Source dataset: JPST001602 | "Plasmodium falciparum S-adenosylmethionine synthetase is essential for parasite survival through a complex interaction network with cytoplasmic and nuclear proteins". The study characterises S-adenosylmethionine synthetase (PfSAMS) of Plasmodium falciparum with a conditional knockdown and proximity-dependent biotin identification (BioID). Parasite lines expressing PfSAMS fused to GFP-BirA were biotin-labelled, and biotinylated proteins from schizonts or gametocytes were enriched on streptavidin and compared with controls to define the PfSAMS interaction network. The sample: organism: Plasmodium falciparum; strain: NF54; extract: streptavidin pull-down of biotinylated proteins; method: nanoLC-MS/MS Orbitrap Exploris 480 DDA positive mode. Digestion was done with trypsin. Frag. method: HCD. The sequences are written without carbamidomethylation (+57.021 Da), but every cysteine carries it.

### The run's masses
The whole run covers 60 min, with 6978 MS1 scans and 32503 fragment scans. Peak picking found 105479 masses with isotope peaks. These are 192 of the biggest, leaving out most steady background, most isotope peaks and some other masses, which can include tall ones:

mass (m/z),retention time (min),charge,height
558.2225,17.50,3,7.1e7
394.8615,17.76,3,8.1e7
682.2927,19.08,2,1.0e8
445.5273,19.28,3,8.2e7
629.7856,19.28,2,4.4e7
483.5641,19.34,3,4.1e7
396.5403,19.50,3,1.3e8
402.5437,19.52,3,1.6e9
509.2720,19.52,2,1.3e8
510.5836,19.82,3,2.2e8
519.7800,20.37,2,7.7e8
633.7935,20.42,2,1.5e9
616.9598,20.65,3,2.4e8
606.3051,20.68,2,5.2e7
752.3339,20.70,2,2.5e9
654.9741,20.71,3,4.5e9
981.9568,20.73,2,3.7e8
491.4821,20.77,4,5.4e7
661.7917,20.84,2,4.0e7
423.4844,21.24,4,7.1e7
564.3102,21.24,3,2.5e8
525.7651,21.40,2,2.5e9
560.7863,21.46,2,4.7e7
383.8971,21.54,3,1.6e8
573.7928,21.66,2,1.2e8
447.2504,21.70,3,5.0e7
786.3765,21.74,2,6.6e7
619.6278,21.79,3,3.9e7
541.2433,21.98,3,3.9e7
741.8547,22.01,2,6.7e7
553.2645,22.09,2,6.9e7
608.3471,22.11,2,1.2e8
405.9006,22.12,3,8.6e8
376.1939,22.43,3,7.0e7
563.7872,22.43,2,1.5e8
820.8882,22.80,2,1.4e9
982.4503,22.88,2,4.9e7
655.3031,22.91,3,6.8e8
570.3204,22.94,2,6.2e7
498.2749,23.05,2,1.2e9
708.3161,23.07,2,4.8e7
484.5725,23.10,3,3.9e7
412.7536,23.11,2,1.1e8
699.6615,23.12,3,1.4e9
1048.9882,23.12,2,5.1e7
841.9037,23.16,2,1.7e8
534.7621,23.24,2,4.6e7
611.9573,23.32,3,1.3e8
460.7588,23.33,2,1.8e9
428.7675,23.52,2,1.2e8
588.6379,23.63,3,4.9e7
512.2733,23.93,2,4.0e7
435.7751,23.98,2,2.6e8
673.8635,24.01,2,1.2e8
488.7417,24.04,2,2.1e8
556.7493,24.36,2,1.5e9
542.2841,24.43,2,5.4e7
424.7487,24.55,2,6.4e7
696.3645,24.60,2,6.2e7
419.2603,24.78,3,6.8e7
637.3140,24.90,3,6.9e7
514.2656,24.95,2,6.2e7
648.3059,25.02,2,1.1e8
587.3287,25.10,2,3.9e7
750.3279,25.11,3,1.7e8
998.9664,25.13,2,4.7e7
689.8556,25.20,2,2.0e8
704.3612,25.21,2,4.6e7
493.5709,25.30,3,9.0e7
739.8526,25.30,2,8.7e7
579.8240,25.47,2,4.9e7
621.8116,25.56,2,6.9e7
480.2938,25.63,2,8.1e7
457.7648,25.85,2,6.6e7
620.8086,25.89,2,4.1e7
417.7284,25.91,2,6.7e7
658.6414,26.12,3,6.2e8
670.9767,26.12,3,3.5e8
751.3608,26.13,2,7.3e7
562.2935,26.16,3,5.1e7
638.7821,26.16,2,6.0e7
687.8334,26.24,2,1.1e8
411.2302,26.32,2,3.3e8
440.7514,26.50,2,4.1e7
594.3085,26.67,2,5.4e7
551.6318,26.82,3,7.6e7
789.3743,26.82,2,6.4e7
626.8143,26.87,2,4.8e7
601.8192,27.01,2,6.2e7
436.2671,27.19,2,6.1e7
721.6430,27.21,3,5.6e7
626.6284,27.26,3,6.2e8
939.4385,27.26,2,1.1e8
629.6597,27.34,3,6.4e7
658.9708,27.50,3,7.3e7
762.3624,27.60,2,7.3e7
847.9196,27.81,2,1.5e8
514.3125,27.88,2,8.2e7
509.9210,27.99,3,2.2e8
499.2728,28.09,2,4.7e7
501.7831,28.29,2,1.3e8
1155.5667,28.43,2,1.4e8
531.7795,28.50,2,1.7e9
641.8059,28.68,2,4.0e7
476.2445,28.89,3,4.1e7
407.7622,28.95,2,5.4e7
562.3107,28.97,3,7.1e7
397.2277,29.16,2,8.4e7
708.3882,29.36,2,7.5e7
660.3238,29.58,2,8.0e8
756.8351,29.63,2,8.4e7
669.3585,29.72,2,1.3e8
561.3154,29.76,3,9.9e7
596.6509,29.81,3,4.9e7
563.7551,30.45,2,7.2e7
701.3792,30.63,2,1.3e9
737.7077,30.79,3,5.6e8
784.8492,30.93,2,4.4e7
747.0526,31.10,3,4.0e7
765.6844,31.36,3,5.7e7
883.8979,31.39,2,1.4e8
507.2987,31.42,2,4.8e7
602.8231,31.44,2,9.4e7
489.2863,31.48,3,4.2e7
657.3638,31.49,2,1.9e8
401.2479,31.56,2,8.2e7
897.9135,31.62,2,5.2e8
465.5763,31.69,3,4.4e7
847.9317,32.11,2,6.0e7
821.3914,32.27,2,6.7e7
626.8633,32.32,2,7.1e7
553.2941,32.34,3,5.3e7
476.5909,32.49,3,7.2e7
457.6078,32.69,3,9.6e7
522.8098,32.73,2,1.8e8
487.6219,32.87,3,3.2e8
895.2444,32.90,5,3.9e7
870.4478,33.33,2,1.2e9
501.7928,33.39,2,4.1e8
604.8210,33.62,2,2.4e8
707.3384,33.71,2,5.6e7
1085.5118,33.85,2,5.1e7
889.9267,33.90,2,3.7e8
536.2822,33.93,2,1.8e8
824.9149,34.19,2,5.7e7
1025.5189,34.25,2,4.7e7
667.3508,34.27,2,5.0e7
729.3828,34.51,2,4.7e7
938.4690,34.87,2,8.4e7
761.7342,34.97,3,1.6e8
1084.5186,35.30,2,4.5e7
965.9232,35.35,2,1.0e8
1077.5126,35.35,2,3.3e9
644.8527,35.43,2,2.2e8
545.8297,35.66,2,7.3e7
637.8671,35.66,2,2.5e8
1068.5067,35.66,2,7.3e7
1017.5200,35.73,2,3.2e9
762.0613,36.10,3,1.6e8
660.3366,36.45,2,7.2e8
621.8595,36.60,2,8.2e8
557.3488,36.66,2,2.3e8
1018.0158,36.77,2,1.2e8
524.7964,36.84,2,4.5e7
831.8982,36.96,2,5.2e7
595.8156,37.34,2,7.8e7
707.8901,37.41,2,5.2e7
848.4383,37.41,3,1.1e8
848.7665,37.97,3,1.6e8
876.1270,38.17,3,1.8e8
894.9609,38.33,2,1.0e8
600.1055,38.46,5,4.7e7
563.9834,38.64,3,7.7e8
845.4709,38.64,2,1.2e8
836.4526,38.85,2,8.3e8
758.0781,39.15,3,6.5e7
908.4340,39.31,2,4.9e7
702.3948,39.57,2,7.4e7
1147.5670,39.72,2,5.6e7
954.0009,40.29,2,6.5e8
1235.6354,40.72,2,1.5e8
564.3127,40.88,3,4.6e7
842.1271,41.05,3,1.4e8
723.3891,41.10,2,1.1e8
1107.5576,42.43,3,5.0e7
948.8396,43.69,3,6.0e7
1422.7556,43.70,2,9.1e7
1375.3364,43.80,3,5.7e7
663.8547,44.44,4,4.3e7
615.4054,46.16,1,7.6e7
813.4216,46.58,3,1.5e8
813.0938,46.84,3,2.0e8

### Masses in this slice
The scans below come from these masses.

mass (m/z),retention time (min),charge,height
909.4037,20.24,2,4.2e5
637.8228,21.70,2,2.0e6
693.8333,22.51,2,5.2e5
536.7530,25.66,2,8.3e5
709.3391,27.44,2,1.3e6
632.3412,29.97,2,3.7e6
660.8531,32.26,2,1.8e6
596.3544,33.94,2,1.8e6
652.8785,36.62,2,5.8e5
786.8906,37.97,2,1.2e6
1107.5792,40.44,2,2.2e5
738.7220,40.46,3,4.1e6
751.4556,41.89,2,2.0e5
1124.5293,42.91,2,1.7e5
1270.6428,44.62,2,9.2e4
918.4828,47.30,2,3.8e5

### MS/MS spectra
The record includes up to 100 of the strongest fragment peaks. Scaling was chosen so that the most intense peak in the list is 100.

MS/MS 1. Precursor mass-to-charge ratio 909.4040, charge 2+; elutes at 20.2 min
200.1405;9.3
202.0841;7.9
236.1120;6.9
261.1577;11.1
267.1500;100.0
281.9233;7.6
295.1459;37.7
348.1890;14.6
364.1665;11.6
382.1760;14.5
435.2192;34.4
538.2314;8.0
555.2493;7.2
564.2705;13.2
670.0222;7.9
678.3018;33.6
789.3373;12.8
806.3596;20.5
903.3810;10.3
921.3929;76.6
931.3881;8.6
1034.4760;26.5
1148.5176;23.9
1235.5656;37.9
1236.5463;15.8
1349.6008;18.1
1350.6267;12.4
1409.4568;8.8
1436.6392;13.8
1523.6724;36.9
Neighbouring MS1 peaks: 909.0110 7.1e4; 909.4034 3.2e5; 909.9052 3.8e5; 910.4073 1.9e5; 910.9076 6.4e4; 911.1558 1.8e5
Fragment ions:
202.0841 internal SN
261.1577 y2
267.1500 a2
295.1459 b2
348.1890 y3
364.1665 b3-H2O
382.1760 b3
435.2192 y4
564.2705 y5
678.3018 y6
789.3373 y7-NH3
806.3596 y7
903.3810 y8-H2O
921.3929 y8
1034.4760 y9
1148.5176 y10
1235.5656 y11
1236.5463 b11-H2O
1349.6008 y12
1436.6392 y13
1523.6724 y14
Likeliest peptide: FFSSNSNIDQNESSNK [near certain]

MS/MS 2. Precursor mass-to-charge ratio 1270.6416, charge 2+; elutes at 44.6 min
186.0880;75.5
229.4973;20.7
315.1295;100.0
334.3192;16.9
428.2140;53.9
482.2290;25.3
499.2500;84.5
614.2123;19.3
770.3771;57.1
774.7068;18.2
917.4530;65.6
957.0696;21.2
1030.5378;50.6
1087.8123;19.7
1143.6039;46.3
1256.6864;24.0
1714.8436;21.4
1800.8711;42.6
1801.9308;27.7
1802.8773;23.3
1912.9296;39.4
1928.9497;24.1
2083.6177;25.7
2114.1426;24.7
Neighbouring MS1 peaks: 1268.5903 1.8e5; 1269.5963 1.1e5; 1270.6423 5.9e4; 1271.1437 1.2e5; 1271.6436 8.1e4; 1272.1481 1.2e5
Fragment ions:
186.0880 b2
315.1295 b3
428.2140 b4
482.2290 b5-NH3
499.2500 b5
770.3771 y6
917.4530 y7
1030.5378 y8
1143.6039 y9
1256.6864 y10
1800.8711 y15
1928.9497 y16
Likeliest peptide: NAEIAIQSNNDNIILFTYMLDK [near certain]

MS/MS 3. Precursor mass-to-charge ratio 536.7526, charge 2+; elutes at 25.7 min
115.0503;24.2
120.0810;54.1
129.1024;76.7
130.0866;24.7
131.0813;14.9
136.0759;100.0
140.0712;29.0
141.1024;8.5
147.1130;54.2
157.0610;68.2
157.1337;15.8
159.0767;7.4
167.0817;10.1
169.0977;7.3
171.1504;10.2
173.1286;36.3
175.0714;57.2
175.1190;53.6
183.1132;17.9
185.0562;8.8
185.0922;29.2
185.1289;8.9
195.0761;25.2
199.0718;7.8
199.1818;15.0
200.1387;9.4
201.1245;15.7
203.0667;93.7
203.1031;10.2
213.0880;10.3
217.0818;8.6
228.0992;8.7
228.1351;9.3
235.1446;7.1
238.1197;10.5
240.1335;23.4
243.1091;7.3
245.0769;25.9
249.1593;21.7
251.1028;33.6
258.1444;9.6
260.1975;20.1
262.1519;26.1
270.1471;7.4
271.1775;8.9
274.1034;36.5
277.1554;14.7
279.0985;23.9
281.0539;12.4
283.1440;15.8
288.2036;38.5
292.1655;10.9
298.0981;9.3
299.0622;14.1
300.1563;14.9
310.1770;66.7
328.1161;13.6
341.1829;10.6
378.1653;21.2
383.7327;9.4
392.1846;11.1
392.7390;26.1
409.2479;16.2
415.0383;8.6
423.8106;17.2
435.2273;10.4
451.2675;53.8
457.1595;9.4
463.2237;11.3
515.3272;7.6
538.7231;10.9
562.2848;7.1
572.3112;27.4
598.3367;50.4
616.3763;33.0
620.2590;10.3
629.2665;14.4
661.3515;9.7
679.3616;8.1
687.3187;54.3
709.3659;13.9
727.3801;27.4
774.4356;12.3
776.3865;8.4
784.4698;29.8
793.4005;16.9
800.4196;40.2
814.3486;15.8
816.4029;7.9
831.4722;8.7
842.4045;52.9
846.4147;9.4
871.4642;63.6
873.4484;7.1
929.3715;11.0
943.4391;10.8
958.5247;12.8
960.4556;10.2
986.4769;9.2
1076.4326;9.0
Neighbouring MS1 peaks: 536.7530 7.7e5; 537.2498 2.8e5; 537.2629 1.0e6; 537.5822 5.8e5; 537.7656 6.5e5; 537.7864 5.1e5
Fragment ions:
120.0810 Imm-F
136.0759 Imm-Y
175.1190 y1
203.1031 a2
213.0880 b2-H2O
271.1775 y2-NH3
288.2036 y2
328.1161 b3-H2O
451.2675 y3
457.1595 b4-H2O
463.2237 y7-H2O++
598.3367 y4
709.3659 y5-H2O
727.3801 y5
842.4045 y6
Likeliest peptide: ETDEFYLR [near certain]
Probably mixed in: SDALDYVYK/2 at m/z 537.26, with y1 147.1130, b2 203.0667, b3 274.1034, y2 310.1770, y3 409.2479, y4 572.3112, y6 800.4196

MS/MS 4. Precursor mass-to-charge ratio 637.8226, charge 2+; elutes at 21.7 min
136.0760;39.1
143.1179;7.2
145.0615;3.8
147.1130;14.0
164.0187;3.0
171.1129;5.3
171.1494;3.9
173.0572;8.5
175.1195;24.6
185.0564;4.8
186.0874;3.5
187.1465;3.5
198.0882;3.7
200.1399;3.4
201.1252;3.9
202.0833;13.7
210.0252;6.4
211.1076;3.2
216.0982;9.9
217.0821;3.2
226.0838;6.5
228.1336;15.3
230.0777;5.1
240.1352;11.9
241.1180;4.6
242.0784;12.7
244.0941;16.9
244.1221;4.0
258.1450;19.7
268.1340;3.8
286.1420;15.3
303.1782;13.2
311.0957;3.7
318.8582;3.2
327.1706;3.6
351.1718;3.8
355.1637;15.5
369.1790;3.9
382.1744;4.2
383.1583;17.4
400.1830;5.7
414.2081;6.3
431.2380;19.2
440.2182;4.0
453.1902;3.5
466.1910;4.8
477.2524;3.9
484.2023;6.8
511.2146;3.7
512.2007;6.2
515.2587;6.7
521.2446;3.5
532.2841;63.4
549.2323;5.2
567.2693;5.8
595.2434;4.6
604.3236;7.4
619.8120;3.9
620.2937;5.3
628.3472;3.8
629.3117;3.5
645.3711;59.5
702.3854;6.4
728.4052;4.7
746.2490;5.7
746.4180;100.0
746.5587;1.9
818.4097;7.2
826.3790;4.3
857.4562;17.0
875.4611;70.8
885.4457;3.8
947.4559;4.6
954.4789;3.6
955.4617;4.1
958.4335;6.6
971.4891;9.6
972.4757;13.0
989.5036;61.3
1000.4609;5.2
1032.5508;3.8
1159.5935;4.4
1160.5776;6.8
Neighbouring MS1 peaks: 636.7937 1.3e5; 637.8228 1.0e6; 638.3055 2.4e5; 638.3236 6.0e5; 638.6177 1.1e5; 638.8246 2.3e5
Fragment ions:
143.1179 internal GL-CO
145.0615 a2
171.1129 internal GL
173.0572 b2
175.1195 y1
200.1399 internal LN-CO
216.0982 internal NE-CO
226.0838 internal NE-H2O
228.1336 internal LN
244.0941 internal NE
258.1450 a3
268.1340 b3-H2O
286.1420 b3
303.1782 y2
382.1744 b4-H2O
383.1583 b4-NH3
400.1830 b4
414.2081 y3-NH3
431.2380 y3
511.2146 b5-H2O
512.2007 b5-NH3
515.2587 y4-NH3
532.2841 y4
628.3472 y5-NH3
629.3117 prec-NH3++
645.3711 y5
728.4052 y6-H2O
746.4180 y6
857.4562 y7-H2O
875.4611 y7
971.4891 y8-H2O
972.4757 b9
989.5036 y8
Likeliest peptide: N[+0.9840]GLNETLTQQR [near certain]

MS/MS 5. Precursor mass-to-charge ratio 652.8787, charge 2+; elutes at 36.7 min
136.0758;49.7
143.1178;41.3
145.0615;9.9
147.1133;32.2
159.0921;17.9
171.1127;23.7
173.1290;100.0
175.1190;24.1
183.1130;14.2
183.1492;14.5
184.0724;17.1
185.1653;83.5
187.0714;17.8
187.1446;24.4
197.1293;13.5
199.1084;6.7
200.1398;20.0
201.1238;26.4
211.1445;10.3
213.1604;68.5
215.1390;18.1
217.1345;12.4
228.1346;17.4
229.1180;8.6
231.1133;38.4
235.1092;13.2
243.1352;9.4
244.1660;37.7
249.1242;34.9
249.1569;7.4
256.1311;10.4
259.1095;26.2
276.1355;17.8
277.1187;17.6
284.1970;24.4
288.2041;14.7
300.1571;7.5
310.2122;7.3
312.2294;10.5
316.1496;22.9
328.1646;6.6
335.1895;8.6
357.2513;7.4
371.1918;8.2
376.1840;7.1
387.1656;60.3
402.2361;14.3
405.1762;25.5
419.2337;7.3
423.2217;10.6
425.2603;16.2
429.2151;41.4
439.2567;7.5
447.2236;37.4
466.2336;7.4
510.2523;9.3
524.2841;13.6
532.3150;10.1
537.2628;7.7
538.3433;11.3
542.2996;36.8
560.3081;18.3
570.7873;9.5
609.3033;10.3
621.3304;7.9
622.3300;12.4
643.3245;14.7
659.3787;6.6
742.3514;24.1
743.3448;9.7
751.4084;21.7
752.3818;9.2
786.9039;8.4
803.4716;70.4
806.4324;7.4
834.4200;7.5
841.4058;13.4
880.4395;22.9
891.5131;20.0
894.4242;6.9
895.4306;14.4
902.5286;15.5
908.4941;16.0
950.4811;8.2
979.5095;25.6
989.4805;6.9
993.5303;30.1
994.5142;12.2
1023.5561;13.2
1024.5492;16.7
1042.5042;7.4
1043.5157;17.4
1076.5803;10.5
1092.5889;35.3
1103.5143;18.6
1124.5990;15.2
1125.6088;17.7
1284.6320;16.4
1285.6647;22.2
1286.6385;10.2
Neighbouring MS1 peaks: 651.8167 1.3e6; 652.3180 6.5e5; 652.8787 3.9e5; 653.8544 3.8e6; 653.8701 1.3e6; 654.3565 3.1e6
Fragment ions:
147.1133 y1
185.1653 a2
213.1604 b2
312.2294 b3
423.2217 y3
537.2628 y4
751.4084 y6
880.4395 y7
993.5303 y8
1092.5889 y9
Likeliest peptide: VLVLETLNFEK [near certain]

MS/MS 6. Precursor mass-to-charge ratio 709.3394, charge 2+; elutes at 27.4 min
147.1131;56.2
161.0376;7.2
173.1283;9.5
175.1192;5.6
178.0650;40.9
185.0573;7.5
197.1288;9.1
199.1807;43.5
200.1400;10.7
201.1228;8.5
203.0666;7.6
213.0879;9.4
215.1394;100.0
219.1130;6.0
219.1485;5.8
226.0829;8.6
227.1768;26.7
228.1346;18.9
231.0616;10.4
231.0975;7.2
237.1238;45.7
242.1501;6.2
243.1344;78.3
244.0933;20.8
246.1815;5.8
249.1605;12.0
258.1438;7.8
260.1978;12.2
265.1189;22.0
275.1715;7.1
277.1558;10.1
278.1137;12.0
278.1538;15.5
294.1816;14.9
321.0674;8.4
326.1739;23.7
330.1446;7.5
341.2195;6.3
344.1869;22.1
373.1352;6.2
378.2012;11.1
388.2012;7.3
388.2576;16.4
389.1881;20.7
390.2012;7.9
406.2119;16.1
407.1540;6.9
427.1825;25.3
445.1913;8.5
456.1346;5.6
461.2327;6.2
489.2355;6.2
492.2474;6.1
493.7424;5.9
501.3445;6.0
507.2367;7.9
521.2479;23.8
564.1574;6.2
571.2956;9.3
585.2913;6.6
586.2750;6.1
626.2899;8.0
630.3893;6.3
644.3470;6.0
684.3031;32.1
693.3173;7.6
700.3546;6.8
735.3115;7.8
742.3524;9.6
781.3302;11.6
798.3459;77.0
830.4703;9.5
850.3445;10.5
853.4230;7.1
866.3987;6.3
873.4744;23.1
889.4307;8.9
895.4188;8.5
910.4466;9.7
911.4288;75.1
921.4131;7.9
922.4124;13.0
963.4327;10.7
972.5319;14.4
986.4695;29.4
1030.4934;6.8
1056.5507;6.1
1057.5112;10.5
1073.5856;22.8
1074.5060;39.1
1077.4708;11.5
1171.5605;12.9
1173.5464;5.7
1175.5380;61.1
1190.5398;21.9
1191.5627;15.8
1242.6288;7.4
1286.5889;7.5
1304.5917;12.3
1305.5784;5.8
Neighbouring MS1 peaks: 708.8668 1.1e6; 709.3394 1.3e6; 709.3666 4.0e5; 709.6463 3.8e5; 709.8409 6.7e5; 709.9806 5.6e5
Fragment ions:
147.1131 y1
200.1400 internal LN-CO
213.0879 internal ET-H2O
215.1394 a2
228.1346 internal LN
231.0975 internal ET
237.1238 internal TY-CO
243.1344 b2
244.0933 internal DQ
249.1605 internal YL-CO
265.1189 internal TY
277.1558 internal YL
278.1137 internal NY
278.1538 y2
326.1739 b3-H2O
344.1869 b3
378.2012 internal TYL
388.2012 y3-H2O
389.1881 y3-NH3
406.2119 y3
407.1540 internal YDQ
489.2355 b4-H2O
492.2474 internal TYLN
521.2479 y4
684.3031 y5
781.3302 y6-NH3
798.3459 y6
911.4288 y7
1074.5060 y8
1175.5380 y9
1286.5889 y10-H2O
1304.5917 y10
Likeliest peptide: LETYLNYDQMK [near certain]

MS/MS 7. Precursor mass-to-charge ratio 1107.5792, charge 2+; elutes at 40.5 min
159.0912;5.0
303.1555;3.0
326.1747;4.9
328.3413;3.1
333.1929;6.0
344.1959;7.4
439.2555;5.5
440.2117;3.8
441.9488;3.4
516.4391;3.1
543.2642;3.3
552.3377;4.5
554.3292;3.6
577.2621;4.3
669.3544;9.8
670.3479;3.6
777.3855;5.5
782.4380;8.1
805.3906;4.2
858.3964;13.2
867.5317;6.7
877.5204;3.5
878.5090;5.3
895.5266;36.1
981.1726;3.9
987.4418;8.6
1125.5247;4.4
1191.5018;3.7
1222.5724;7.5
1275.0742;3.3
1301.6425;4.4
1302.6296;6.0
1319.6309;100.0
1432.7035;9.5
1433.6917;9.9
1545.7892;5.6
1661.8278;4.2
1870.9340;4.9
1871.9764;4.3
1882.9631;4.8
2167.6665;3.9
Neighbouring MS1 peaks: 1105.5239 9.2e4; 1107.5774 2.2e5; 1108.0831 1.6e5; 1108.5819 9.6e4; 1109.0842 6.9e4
Fragment ions:
159.0912 Imm-W
333.1929 y2
344.1959 b3
439.2555 internal PLDL
440.2117 internal NPLD
552.3377 internal PLDLL
554.3292 b5
577.2621 y4
669.3544 b6
777.3855 y6
782.4380 b7
867.5317 a8
877.5204 b8-H2O
878.5090 b8-NH3
895.5266 b8
1125.5247 y9
1222.5724 y10
1319.6309 y11
1432.7035 y12
1545.7892 y13
1870.9340 y16
Likeliest peptide: KTNPLDLLPPSNFSLDEWK [near certain]

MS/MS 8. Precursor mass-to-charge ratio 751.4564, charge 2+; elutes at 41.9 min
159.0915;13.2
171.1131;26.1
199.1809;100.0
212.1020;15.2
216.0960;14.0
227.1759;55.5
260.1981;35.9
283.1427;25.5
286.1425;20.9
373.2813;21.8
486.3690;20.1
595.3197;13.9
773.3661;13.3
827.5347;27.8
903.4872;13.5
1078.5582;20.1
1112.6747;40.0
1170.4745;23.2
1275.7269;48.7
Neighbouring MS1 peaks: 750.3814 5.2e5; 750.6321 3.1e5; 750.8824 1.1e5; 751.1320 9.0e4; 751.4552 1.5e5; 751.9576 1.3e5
Fragment ions:
171.1131 internal GI
199.1809 a2
227.1759 b2
260.1981 y2
286.1425 internal DGI
373.2813 y3
486.3690 y4
827.5347 y7
1112.6747 y10
1275.7269 y11
Likeliest peptide: LLYDGINNLIILK [near certain]

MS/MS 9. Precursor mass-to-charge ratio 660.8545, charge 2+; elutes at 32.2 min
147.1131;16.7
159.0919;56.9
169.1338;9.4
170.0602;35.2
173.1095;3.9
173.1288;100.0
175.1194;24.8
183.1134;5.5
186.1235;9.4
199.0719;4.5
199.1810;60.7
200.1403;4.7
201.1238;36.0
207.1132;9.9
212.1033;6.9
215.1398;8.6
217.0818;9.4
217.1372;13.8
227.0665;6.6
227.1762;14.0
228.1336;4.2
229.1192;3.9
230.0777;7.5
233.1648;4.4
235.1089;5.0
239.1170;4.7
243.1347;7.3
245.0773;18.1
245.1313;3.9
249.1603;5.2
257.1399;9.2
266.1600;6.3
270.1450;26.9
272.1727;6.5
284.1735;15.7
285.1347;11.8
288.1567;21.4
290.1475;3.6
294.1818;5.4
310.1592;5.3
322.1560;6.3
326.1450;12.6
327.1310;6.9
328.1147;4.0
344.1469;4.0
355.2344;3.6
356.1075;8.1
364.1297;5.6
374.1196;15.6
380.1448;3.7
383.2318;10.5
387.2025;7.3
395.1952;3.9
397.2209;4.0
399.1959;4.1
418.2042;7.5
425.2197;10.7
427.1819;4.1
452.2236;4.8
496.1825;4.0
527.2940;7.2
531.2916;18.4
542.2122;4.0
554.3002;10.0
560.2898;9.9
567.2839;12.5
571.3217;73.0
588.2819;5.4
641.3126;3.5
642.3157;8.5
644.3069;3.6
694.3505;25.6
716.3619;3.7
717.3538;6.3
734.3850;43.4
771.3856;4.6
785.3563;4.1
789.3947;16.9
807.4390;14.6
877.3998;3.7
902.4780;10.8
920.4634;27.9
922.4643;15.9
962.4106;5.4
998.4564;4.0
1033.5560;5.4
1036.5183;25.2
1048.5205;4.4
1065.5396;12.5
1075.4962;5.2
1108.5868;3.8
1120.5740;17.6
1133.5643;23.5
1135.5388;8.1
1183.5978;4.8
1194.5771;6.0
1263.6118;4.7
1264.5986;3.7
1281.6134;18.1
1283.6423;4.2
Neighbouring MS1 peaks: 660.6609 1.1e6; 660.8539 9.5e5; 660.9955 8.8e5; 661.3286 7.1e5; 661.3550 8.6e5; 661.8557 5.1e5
Fragment ions:
147.1131 y1
159.0919 Imm-W
173.1288 a2
183.1134 b2-H2O
201.1238 b2
270.1450 b3-H2O
288.1567 b3
326.1450 internal PNN
383.2318 b4-H2O
387.2025 internal SLW
452.2236 y7-NH3++
554.3002 y5-NH3
560.2898 internal LWYP
571.3217 y5
717.3538 y6-NH3
734.3850 y6
920.4634 y7
1033.5560 y8
1120.5740 y9
Likeliest peptide: SISLWYPNNVK [near certain]
Probably mixed in: WPNDLYLQDR/2 at m/z 660.33, with y1 175.1194, y2 290.1475, y3 418.2042, y4 531.2916, y5 694.3505, y6 807.4390, y7 922.4643, y9 1133.5643

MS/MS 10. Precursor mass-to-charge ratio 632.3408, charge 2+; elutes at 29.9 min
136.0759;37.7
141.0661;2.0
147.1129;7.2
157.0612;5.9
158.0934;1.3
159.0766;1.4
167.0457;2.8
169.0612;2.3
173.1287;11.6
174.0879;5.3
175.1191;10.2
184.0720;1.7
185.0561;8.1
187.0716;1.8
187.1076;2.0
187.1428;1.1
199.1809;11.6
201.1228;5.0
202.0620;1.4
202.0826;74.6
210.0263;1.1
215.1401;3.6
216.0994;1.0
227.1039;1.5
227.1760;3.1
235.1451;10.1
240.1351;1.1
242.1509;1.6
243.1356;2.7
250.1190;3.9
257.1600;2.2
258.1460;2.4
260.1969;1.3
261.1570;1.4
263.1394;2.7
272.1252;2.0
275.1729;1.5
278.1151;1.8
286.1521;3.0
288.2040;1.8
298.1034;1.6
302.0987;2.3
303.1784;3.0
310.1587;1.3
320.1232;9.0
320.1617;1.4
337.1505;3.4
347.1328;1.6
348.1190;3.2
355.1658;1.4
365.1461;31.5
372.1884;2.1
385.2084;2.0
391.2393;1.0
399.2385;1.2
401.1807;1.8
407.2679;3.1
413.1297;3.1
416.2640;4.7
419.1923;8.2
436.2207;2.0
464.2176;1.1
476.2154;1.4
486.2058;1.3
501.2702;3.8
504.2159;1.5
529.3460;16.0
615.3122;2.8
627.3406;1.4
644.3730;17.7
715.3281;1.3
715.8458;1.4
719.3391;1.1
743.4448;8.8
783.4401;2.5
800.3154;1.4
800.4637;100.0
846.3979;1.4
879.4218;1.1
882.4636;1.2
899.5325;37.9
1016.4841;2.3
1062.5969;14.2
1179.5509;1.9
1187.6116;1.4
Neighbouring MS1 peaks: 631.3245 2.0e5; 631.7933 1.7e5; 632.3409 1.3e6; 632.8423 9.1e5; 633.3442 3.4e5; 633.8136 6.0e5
Fragment ions:
136.0759 Imm-Y
158.0934 y1-NH3
174.0879 a2
175.1191 y1
184.0720 b2-H2O
185.0561 b2-NH3
199.1809 internal IL-CO
202.0826 b2
227.1760 internal IL
235.1451 internal YV-CO
242.1509 internal LQ
250.1190 internal NY-CO
263.1394 internal YV
272.1252 internal GVD
278.1151 internal NY
286.1521 y2-NH3
303.1784 y2
320.1617 internal YVG
337.1505 a3
347.1328 b3-H2O
348.1190 b3-NH3
365.1461 b3
385.2084 internal GVDI
399.2385 y3-NH3
416.2640 y3
436.2207 a4
464.2176 b4
529.3460 y4
644.3730 y5
743.4448 y6
783.4401 y7-NH3
800.4637 y7
899.5325 y8
1062.5969 y9
Likeliest peptide: SNYVGVDILQR [near certain]

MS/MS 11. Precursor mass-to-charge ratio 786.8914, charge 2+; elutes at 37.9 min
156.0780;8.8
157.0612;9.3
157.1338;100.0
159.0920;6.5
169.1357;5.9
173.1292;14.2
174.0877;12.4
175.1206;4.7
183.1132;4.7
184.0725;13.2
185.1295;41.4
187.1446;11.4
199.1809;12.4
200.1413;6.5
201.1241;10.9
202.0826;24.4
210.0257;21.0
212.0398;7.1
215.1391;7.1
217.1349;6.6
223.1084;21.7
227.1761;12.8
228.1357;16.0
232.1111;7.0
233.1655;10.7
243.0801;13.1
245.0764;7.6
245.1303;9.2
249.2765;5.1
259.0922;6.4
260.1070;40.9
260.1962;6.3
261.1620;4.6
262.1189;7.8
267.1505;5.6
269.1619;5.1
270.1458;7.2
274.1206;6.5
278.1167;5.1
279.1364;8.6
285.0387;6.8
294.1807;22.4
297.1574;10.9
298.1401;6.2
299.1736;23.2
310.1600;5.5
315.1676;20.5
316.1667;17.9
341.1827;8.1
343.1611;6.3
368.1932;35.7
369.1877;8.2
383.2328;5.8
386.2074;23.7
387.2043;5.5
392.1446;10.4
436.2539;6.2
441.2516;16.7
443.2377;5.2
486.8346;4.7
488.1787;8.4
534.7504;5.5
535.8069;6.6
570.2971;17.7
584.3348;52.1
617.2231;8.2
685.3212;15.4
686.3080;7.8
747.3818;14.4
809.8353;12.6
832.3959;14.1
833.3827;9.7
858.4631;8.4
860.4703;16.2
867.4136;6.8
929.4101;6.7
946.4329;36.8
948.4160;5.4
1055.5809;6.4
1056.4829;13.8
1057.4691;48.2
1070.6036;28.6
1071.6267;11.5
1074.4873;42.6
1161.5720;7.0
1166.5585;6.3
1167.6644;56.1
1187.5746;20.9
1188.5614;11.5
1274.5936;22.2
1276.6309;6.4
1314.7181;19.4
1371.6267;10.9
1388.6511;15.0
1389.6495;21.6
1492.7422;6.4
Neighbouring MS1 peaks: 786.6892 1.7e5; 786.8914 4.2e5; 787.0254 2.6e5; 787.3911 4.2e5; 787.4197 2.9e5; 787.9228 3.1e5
Fragment ions:
157.1338 a2
185.1295 b2
294.1807 y2
297.1574 internal INS-H2O
299.1736 b3
315.1676 internal INS
368.1932 b4-H2O
386.2074 b4
392.1446 internal FDE
441.2516 y3
570.2971 y4
685.3212 y5
686.3080 y11-NH3++
832.3959 y6
929.4101 y7-NH3
946.4329 y7
1056.4829 y8-H2O
1057.4691 y8-NH3
1074.4873 y8
1187.5746 y9
1274.5936 y10
1371.6267 y11-NH3
1388.6511 y11
1389.6495 y11 isotope
Likeliest peptide: AINSIQNFDEFFK [near certain]

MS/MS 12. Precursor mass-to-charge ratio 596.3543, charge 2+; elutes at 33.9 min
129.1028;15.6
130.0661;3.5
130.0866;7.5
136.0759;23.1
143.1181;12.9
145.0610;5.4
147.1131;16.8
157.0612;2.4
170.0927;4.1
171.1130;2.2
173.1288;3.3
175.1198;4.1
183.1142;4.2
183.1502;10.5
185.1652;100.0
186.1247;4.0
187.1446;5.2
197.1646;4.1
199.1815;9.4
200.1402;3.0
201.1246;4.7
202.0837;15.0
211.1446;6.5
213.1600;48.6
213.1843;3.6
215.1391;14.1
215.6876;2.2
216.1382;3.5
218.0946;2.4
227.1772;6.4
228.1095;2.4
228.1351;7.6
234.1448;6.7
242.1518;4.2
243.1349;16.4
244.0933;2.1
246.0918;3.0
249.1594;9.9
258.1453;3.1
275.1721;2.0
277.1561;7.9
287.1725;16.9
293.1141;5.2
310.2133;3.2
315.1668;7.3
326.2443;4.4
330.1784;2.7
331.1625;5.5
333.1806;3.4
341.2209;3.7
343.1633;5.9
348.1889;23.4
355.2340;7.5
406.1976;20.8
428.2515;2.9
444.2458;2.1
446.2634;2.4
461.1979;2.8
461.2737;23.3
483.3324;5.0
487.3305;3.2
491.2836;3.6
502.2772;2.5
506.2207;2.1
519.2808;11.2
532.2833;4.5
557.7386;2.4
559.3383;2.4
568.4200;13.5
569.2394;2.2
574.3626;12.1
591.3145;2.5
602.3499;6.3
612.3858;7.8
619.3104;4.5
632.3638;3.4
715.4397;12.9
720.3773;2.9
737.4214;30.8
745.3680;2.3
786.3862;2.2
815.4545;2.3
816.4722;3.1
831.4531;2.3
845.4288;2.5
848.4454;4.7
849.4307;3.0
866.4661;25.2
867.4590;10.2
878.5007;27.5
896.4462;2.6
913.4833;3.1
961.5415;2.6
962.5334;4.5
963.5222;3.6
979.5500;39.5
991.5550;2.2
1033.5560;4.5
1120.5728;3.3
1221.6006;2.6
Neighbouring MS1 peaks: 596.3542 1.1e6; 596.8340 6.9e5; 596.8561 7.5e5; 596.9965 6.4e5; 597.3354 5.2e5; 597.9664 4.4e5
Fragment ions:
129.1028 y1-H2O
130.0866 y1-NH3
136.0759 Imm-Y
147.1131 y1
185.1652 a2
199.1815 internal IL-CO
200.1402 internal IN-CO
213.1600 b2
215.1391 internal LE-CO
216.1382 y2-H2O
227.1772 internal IL
228.1351 internal IN
234.1448 y2
243.1349 internal LE
249.1594 internal YI-CO
277.1561 internal YI
293.1141 internal EY
326.2443 b3
330.1784 y3-H2O
331.1625 y3-NH3
341.2209 internal IIN
348.1889 y3
406.1976 internal LEY
428.2515 internal IINS
444.2458 y4-NH3
461.2737 y4
519.2808 internal ILEY
574.3626 y5
737.4214 y6
849.4307 y7-NH3
866.4661 y7
961.5415 y8-H2O
979.5500 y8
Likeliest peptide: VILEYIINSK [near certain]
Probably mixed in: SGGIYLDNLIK/2 at m/z 596.83, with b2 145.0610, b3 202.0837, b4 315.1668, b6 591.3145, y5 602.3499, y6 715.4397, y7 878.5007

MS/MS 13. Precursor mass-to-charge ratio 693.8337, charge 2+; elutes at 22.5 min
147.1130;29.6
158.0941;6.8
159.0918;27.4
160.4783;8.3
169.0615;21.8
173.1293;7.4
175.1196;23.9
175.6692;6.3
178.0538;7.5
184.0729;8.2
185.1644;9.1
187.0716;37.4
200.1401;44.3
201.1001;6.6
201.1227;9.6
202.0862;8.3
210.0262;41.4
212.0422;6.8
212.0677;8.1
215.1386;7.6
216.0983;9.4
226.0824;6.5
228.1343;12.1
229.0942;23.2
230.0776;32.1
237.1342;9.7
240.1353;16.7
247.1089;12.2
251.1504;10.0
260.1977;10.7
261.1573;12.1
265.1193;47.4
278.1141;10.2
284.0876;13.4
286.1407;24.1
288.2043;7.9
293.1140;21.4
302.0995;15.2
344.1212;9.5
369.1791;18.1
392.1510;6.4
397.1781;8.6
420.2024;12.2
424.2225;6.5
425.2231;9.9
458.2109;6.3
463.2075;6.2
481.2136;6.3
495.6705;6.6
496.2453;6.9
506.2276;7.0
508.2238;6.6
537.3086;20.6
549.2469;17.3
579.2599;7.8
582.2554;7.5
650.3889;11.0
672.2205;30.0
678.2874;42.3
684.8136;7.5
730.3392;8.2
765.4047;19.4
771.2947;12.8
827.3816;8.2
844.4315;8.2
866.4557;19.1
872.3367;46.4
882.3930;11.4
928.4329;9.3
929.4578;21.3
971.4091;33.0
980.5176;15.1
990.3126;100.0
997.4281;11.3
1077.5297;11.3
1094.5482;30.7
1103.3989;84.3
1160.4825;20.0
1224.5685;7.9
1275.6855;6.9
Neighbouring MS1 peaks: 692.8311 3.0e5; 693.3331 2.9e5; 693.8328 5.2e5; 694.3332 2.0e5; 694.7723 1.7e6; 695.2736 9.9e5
Fragment ions:
147.1130 y1
260.1977 y2
265.1193 a2
293.1140 b2
425.2231 y7-NH3++
537.3086 y4
650.3889 y5
866.4557 y7
980.5176 y8
1077.5297 y9-NH3
1094.5482 y9
Likeliest peptide: YENNTDINYIK [near certain]

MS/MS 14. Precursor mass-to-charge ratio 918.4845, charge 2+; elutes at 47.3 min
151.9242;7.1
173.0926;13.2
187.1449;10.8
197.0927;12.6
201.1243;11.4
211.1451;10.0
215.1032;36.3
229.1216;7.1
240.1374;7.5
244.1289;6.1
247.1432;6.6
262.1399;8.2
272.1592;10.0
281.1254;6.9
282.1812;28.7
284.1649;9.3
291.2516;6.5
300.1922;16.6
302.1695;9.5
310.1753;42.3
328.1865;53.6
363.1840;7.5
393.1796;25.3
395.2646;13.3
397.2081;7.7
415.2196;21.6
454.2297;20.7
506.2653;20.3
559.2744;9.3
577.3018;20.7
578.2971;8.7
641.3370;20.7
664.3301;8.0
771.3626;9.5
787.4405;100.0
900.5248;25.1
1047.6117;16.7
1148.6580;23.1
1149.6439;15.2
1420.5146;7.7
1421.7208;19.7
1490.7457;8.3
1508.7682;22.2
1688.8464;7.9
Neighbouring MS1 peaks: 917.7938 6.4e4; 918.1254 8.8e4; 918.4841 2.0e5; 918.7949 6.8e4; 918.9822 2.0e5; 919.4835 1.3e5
Fragment ions:
197.0927 b2-H2O
201.1243 internal IS
211.1451 internal LP
215.1032 b2
244.1289 y2-H2O
262.1399 y2
282.1812 internal PLA
300.1922 a3
302.1695 internal TIS
310.1753 b3-H2O
328.1865 b3
393.1796 y3
395.2646 internal LPLA
397.2081 b4-H2O
415.2196 b4
454.2297 b5-H2O
506.2653 y4
559.2744 b6
577.3018 y5
641.3370 internal PLALMD
787.4405 y7
900.5248 y8
1490.7457 y14-H2O
1508.7682 y14
Likeliest peptide: [+42.0106]-ATISGSETFLPLALMDK [very likely]

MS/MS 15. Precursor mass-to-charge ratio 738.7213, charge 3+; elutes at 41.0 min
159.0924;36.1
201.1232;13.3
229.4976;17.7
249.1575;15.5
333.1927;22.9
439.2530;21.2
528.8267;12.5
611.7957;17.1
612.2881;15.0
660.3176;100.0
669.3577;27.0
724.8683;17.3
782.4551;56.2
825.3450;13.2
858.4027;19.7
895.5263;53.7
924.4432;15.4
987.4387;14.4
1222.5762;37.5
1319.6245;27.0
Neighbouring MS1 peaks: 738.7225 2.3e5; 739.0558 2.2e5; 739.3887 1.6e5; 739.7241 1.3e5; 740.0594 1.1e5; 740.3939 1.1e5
Same neutral mass as scan 7, at another charge. Shared peaks include scan 7's b6, b8, y2, y10 and y11.
Fragment ions:
159.0924 Imm-W
201.1232 internal SL
333.1927 y2
439.2530 internal PLDL
611.7957 y10++
660.3176 y11++
669.3577 b6
895.5263 b8
924.4432 y7
1222.5762 y10
1319.6245 y11
Likeliest peptide: KTNPLDLLPPSNFSLDEWK [very likely]

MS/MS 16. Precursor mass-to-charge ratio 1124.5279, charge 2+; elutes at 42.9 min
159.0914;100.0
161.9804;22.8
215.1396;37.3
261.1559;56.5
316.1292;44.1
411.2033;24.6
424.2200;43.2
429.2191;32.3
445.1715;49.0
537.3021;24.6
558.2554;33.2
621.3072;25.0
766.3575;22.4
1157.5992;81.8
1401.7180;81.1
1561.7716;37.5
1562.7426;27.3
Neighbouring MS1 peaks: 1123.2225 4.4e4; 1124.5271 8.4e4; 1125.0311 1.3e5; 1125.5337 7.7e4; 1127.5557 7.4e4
Fragment ions:
159.0914 Imm-W
215.1396 a2
261.1559 y2
316.1292 internal WE
411.2033 b3-H2O
424.2200 y3
429.2191 b3
445.1715 internal WEE
537.3021 y4
558.2554 b4
621.3072 internal PFNYV
766.3575 internal PFPFNY
1157.5992 y9
1401.7180 y11
Likeliest peptide: EIWEECPFPFNYVIYNK [near certain]

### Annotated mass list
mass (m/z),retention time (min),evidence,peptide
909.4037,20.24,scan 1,FFSSNSNIDQNESSNK
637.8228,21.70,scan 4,N[+0.9840]GLNETLTQQR
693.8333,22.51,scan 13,YENNTDINYIK
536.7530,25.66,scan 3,ETDEFYLR
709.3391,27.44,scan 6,LETYLNYDQMK
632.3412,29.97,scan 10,SNYVGVDILQR
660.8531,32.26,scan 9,SISLWYPNNVK
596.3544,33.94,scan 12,VILEYIINSK
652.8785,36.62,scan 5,VLVLETLNFEK
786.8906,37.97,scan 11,AINSIQNFDEFFK
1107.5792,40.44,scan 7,KTNPLDLLPPSNFSLDEWK
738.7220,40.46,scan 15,KTNPLDLLPPSNFSLDEWK
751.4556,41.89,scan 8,LLYDGINNLIILK
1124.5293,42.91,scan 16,EIWEECPFPFNYVIYNK
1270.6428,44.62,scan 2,NAEIAIQSNNDNIILFTYMLDK
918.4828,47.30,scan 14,[+42.0106]-ATISGSETFLPLALMDK